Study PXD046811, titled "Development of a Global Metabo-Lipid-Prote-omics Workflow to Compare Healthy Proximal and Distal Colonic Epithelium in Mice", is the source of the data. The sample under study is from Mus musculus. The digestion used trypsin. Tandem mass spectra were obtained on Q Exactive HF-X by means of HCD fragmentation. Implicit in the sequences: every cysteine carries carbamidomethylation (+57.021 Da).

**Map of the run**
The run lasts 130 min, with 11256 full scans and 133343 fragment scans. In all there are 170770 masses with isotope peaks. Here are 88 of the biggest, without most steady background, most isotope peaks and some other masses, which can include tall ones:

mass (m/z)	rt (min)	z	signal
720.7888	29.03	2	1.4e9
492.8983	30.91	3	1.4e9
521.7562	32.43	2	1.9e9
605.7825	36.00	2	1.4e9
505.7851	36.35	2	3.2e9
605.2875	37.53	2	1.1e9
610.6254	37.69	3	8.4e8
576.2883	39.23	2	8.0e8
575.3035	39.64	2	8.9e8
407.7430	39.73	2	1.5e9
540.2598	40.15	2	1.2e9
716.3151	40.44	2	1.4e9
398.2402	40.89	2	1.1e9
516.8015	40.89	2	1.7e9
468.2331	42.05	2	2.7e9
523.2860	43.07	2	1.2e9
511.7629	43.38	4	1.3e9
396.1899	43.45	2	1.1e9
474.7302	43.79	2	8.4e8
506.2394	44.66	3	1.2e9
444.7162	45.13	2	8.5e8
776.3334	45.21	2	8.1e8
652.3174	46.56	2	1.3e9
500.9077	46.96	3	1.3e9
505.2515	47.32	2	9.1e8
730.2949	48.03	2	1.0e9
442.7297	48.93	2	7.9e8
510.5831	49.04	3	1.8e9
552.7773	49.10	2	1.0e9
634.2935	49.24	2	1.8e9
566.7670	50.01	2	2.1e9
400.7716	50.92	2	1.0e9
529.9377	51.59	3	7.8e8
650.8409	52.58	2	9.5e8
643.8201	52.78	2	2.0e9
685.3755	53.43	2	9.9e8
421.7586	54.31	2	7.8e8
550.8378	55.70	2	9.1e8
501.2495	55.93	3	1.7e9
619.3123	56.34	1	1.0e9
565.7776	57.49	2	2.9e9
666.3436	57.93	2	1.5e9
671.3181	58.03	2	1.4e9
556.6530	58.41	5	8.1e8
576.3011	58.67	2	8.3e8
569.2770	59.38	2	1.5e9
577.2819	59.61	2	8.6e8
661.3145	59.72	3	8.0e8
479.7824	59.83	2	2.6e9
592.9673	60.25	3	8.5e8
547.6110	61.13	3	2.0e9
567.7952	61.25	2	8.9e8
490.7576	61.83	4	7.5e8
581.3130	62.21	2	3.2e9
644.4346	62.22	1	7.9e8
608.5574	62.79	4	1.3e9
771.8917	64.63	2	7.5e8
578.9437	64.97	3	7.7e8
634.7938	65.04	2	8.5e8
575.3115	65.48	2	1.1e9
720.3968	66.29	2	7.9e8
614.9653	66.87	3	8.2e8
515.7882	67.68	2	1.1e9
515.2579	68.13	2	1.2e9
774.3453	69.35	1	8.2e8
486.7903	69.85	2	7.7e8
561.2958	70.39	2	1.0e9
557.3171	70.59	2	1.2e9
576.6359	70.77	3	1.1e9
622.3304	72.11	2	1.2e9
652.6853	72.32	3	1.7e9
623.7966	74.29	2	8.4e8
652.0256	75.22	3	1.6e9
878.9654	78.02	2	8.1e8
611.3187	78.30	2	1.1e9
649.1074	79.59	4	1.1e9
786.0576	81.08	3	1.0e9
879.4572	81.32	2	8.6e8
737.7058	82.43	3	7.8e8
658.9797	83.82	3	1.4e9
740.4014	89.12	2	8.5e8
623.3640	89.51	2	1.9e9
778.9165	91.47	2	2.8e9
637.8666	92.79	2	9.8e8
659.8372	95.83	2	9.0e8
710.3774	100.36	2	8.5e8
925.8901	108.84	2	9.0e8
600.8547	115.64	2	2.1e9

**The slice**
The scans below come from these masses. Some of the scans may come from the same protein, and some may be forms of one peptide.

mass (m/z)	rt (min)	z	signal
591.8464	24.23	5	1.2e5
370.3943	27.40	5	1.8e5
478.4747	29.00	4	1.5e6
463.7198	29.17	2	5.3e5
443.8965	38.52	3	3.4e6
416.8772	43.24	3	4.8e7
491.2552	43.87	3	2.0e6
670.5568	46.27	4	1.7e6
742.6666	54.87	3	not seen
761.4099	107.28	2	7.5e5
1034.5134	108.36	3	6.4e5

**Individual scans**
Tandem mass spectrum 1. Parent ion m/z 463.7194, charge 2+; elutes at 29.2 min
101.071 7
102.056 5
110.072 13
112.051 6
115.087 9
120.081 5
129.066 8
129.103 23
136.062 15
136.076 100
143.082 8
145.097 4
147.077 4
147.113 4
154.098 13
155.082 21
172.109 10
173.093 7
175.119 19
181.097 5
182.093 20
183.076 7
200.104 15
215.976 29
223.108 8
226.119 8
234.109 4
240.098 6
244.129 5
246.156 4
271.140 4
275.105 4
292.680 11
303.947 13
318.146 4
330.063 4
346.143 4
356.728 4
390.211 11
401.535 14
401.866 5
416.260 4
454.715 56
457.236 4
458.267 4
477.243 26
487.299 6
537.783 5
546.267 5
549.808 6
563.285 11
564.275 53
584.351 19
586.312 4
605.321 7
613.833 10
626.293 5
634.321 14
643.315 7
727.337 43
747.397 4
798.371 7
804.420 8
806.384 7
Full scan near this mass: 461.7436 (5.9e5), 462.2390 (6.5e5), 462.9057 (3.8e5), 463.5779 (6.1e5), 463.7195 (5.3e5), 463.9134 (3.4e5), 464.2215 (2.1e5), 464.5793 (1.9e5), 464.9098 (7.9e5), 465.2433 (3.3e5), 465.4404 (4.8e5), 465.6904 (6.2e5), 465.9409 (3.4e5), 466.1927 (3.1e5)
Marked peaks: y1 (175.119); y3 (390.211); y4 (477.243); y5 (564.275); y6 (727.337); y7 (798.371); b2 (200.104); y5-H2O (546.267); b2-H2O (182.093); b2-NH3 (183.076); b3-NH3 (346.143); a1 (101.071); a2 (172.109); precursor-H2O 2+ (454.715); immonium Y (136.076)
Match: QAYSSSQR
Match confidence: 0.99
Other contenders: none in contention
Protein: Desmin (Des, P31001)

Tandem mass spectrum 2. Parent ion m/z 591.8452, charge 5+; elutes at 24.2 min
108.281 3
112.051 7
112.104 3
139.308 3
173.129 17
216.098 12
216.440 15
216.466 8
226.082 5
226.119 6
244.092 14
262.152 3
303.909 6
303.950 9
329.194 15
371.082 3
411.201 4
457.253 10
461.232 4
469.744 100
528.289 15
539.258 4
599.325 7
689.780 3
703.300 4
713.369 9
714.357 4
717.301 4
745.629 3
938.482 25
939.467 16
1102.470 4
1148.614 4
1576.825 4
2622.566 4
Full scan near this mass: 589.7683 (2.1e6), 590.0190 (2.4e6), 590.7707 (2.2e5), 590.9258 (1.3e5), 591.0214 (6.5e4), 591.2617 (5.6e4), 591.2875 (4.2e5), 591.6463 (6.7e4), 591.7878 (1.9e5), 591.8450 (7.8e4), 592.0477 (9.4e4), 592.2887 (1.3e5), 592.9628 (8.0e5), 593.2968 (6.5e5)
Marked peaks: nothing assigned
Match: unassigned
Part of the spectrum fits: NEPQNAAGAPGR (2+, m/z 591.29): b2 (244.092); y3 (329.194); y5 (457.253); y6 (528.289); y7 (599.325); y8 (713.369); y10 (938.482)

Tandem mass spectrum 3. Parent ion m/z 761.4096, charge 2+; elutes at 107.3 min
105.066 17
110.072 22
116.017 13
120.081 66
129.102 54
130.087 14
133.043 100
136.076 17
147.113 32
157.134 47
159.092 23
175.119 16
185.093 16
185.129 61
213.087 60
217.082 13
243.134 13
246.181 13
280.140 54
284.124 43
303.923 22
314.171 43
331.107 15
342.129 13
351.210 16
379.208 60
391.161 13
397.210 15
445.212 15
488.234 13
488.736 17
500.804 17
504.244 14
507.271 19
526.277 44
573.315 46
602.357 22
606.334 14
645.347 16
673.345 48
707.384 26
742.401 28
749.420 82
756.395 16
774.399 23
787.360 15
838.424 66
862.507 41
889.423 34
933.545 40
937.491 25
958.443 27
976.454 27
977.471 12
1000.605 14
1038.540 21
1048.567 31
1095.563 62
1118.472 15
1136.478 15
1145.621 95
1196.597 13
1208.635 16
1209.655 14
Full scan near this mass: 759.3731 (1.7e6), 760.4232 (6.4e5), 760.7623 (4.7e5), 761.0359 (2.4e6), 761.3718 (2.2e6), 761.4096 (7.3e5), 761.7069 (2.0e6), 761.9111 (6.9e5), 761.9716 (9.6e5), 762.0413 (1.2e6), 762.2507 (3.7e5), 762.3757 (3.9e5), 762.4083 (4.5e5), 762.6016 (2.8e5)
Marked peaks: y1 (175.119); y4 (507.271); y5 (606.334); y6 (707.384); y7 (838.424); y8 (937.491); y9 (1038.540); y10 (1095.563); b2 (185.129); b3 (314.171); a2 (157.134); immonium F (120.081)
Match: ALELGTVMTVFNAR
Match confidence: 0.99
Other contenders: none in contention
Protein: 1-phosphatidylinositol 4,5-bisphosphate phosphodiesterase gamma-2 (Plcg2, Q8CIH5)
Further peaks fit a co-eluting peptide: AAHVFFTDSCPDALFNELVK (3+, m/z 761.04): y1 (147.113); y2 (246.181); b3 (280.140); b4 (379.208); b5 (526.277); b6 (673.345); y6 (749.420); b7 (774.399); y7 (862.507); b8 (889.423); y8 (933.545); b9 (976.454); y9 (1048.567); b10 (1136.478); y10 (1145.621)

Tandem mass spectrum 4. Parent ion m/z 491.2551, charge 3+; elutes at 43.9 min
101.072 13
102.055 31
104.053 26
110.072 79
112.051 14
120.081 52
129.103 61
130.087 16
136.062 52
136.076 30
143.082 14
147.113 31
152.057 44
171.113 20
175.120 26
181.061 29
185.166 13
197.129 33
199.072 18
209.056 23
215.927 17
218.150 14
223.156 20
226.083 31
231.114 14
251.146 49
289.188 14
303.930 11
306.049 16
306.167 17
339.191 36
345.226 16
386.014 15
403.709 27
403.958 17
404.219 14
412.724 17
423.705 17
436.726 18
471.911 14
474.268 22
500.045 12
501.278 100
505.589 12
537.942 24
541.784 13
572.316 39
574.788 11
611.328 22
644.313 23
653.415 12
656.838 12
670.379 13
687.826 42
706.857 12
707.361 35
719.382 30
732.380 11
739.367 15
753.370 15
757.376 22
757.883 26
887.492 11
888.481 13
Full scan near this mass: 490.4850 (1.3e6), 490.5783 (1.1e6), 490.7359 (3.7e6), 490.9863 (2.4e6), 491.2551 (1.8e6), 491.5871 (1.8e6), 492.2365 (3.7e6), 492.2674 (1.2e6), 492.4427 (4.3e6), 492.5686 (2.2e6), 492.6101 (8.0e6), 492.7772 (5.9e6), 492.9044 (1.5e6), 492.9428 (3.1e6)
Marked peaks: y1 (175.120); y3 (404.219); y4 (501.278); y5 (572.316); y6 (719.382); b2 (251.146); b7 (753.370); a2 (223.156); immonium Q (101.072); immonium M (104.053); immonium H (110.072); immonium F (120.081)
Match: HIKDAGMFAPTQR
Match confidence: 0.99
Other contenders: none in contention
Protein: Choline-phosphate cytidylyltransferase A (Pcyt1a, P49586)

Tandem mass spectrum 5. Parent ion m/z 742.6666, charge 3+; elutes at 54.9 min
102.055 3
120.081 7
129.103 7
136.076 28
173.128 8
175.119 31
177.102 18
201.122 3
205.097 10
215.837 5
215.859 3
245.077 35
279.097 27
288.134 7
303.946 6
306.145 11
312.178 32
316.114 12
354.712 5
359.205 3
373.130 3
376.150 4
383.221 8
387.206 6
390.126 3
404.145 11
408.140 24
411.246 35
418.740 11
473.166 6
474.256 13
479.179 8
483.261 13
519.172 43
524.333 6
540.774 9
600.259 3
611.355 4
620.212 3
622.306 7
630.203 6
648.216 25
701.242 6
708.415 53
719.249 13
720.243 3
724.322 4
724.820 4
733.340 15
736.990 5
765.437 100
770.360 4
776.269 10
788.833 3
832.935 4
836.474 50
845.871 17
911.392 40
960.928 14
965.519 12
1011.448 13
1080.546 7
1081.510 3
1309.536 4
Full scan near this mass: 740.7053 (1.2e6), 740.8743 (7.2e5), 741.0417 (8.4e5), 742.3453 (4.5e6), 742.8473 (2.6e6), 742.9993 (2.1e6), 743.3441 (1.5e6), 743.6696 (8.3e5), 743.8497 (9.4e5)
Marked peaks: y1 (175.119); y11 2+ (724.322); y13 2+ (845.871); y14 2+ (911.392); y15 2+ (960.928); y16 2+ (1011.448); b2 (205.097); b3 (306.145); b3-H2O (288.134); b4-H2O (387.206); a2 (177.102); precursor-NH3 3+ (736.990); immonium E (102.055); immonium F (120.081); immonium Y (136.076); y11 2+ isotope (724.820)
Match: GFTVMNENERYDAVQHCR
Match confidence: 0.90
Other contenders: none in contention
Protein: Choline-phosphate cytidylyltransferase A (Pcyt1a, P49586)

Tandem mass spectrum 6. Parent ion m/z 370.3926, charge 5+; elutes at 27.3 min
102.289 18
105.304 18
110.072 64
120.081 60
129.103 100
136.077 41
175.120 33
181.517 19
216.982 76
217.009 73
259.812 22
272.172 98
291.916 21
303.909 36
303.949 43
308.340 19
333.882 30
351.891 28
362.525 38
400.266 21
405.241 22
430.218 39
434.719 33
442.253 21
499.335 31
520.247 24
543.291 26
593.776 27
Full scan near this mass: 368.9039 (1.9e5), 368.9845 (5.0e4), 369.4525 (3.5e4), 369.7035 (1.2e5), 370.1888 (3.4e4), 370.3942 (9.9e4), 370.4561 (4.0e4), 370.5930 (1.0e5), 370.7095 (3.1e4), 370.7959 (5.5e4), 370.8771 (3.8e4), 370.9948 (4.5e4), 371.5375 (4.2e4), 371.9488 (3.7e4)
Marked peaks: y1 (175.120); y2 (272.172); y3 (400.266); y4 (499.335); y6 2+ (405.241); b9 2+ (520.247); b10 2+ (593.776); immonium H (110.072); immonium F (120.081); immonium Y (136.077)
Match: LHSQHANNHFYVKPR
Match confidence: 0.75
Other contenders: none in contention
Protein: Unconventional myosin-X (Myo10, F8VQB6), if the peptide is right

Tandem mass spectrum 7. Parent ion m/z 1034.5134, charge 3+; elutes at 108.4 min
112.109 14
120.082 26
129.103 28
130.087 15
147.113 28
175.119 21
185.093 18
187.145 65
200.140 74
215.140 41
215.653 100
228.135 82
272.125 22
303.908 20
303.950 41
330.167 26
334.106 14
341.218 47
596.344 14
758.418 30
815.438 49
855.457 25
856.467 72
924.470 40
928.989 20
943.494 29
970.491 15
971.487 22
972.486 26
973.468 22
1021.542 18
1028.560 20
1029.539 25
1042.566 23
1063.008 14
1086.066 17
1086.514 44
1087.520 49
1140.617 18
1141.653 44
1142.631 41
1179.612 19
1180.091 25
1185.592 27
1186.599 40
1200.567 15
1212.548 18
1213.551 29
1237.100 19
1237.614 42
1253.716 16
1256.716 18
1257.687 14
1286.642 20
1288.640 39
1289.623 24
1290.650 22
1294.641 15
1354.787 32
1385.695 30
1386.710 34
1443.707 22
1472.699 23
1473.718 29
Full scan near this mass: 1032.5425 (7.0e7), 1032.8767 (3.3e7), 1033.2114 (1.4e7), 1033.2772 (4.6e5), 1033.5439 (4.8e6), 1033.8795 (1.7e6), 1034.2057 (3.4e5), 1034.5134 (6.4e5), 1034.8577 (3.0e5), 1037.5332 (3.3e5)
Marked peaks: y1 (175.119); y7 (758.418); y8 (815.438); y9 (943.494); y10 (1042.566); y11 (1141.653); y16 2+ (856.467); y22 2+ (1179.612); y23 2+ (1237.100); y26 2+ (1385.695); b2 (215.140); b3 (330.167); a2 (187.145)
Match: TLDPSIDGMESLEDLDKVVVQGPSTGQLR selected as M+2
Match confidence: 0.45
Other contenders: TLDPSIDGMESLEDLDKVVVQ(deam)GPSTGQLR selected as M+1 - 0.45
Either deamidation, or the instrument picked a heavier isotope.
Protein: Aftiphilin (Aftph, Q80WT5)

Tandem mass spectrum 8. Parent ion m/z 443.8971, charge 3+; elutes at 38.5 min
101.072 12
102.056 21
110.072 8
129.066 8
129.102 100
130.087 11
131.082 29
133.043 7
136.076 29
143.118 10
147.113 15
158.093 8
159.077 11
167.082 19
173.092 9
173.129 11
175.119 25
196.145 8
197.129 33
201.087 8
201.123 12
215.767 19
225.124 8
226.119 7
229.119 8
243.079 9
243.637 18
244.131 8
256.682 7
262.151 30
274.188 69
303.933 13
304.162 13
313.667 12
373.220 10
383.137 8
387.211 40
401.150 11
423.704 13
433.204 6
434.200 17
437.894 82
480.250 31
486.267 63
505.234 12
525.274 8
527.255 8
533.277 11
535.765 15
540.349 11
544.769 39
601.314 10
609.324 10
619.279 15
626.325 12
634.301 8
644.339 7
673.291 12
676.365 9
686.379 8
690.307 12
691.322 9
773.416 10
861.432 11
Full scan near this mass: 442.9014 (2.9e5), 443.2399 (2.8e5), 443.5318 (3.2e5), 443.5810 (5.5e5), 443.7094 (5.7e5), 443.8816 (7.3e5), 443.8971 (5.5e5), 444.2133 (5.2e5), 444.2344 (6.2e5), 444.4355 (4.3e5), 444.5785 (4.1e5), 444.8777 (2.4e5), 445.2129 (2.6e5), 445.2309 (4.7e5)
Marked peaks: y1 (175.119); y2 (304.162); y3 (433.204); y5 (690.307); y6 2+ (423.704); y7 2+ (480.250); y8 2+ (544.769); y9 2+ (601.314); y1-NH3 (158.093); y8-H2O 2+ (535.765); b2-NH3 (225.124); a1 (101.072); precursor-H2O 3+ (437.894); immonium E (102.056)
Match: QLELRQEEER
Match confidence: 0.99
Other contenders: none in contention
Protein: Non-POU domain-containing octamer-binding protein (Nono, Q99K48)
Further peaks fit a co-eluting peptide: GKQLIVANAGDSR (3+, m/z 443.58): y2 (262.151); y4 (434.200); y5 (505.234); b5 (540.349); y6 (619.279)

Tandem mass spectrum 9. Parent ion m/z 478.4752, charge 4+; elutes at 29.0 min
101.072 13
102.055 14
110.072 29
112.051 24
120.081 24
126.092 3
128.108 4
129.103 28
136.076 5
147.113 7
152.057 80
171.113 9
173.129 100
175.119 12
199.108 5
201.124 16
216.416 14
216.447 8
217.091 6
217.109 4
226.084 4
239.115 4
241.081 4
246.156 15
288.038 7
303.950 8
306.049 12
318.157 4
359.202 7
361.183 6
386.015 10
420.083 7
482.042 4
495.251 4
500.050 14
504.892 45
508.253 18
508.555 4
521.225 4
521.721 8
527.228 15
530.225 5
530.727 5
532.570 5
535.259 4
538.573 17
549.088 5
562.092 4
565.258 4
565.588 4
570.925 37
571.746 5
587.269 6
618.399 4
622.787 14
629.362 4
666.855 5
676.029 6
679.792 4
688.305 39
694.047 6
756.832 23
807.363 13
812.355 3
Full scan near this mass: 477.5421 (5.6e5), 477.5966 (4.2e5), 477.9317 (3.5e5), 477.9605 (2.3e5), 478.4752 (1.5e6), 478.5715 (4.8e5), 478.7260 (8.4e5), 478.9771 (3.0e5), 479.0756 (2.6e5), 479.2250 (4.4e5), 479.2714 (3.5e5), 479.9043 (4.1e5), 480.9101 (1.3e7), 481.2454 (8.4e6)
Marked peaks: y1 (175.119); y3 (359.202); y8 2+ (508.253); y10 2+ (622.787); y11 2+ (688.305); y12 2+ (756.832); y12 3+ (504.892); y13 2+ (807.363); y13 3+ (538.573); y14 3+ (570.925); b2 (201.124); y11-NH3 2+ (679.792); a2 (173.129); int PT-CO (171.113); int PT (199.108); int TH (239.115); immonium Q (101.072); immonium E (102.055); immonium H (110.072)
Match: TVPTHMNDQNREEPSR
Match confidence: 0.99
Other contenders: none in contention
Protein: Alpha-1,2-mannosyltransferase ALG9 (Alg9, Q8VDI9)

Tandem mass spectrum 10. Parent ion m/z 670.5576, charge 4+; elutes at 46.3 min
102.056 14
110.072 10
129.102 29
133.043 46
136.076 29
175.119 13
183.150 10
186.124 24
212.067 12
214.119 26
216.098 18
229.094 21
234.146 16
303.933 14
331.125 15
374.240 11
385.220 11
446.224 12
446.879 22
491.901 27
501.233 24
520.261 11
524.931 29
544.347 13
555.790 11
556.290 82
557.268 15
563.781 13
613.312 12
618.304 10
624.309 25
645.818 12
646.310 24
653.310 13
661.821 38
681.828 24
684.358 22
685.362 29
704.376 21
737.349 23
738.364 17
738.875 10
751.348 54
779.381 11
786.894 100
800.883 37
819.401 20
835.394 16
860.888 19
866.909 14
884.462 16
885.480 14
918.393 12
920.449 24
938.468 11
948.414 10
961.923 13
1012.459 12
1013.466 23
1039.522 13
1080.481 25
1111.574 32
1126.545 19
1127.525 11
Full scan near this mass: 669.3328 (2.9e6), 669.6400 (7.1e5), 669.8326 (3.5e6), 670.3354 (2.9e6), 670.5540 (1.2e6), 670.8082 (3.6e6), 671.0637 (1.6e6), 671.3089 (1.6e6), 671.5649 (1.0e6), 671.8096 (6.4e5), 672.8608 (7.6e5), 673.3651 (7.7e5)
Marked peaks: y2 (234.146); y4 (446.224); y13 2+ (646.310); y14 2+ (681.828); y15 2+ (738.364); y16 2+ (786.894); y16 3+ (524.931); y17 2+ (866.909); y1-H2O (129.102); immonium E (102.056); immonium C(cam) (133.043)
Match: QTSDGLSEECPLAGESGGKDSKPDSK
Match confidence: 0.90
Other contenders: none in contention
Protein: Aftiphilin (Aftph, Q80WT5)

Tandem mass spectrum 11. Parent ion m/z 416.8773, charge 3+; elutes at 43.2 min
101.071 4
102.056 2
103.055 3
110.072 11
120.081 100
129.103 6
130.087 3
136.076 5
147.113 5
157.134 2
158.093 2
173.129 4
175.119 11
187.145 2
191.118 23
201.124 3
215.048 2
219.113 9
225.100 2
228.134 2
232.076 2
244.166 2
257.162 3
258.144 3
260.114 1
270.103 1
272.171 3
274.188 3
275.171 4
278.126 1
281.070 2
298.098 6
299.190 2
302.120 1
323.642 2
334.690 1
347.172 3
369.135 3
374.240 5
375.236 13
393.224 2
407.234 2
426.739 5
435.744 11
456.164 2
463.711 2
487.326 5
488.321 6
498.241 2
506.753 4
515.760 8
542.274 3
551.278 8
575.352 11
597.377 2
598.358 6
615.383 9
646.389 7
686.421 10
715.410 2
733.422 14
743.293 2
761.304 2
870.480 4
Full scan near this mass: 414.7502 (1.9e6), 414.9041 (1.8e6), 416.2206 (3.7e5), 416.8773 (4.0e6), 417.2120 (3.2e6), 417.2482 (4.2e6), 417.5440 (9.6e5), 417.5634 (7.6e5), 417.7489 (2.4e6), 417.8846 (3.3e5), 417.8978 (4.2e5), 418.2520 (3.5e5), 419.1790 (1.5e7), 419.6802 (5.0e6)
Marked peaks: y1 (175.119); y2 (274.188); y3 (375.236); y4 (488.321); y5 (575.352); y6 (646.389); y7 (733.422); y8 (870.480); y8 2+ (435.744); y9 2+ (515.760); y10 2+ (551.278); b2 (219.113); b5 2+ (302.120); b7 (761.304); y1-NH3 (158.093); y2-NH3 (257.162); y7-H2O (715.410); y8-H2O 2+ (426.739); y9-H2O 2+ (506.753); y10-H2O 2+ (542.274); b7-H2O (743.293); a2 (191.118); int SL-CO (173.129); int SL (201.124); int HS (225.100); int AC (232.076); int CH-CO (270.103); int CH (298.098); int ACH (369.135); int ACHS (456.164); immonium H (110.072); immonium F (120.081)
Match: FACHSASLTVR
Match confidence: 0.99
Other contenders: none in contention
Protein: Non-POU domain-containing octamer-binding protein (Nono, Q99K48)
Further peaks fit a co-eluting peptide: FAQIVQK (2+, m/z 417.25): y1 (147.113); y2 (275.171); b3 (347.172); y3 (374.240); y4 (487.326); y5 (615.383); y6 (686.421)

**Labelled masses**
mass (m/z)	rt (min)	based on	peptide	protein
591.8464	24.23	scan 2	no label	-
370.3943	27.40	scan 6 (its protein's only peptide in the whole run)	LHSQHANNHFYVKPR (uncertain)	Myo10, if the peptide is right (rests on one peptide)
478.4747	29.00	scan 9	TVPTHMNDQNREEPSR	Alg9
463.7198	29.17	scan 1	QAYSSSQR	Des
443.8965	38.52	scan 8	QLELRQEEER	Nono
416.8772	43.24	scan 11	FACHSASLTVR	Nono
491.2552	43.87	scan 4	HIKDAGMFAPTQR	Pcyt1a
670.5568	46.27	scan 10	QTSDGLSEECPLAGESGGKDSKPDSK	Aftph
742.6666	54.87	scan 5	GFTVMNENERYDAVQHCR	Pcyt1a
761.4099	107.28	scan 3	ALELGTVMTVFNAR	Plcg2
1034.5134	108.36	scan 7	TLDPSIDGMESLEDLDKVVVQGPSTGQLR selected as M+2 (uncertain)	Aftph

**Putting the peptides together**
- Scans 4 and 5: 2 peptides of Choline-phosphate cytidylyltransferase A (Pcyt1a, P49586). These scans cover residues 123-140 and 184-196 of its 367 residues.
- Scans 7 and 10: 2 peptides of Aftiphilin (Aftph, Q80WT5). These scans cover residues 120-148 and 500-525 of its 931 residues.
- Scans 8 and 11: 2 peptides of Non-POU domain-containing octamer-binding protein (Nono, Q99K48). These scans cover residues 145-155 and 341-350 of its 473 residues.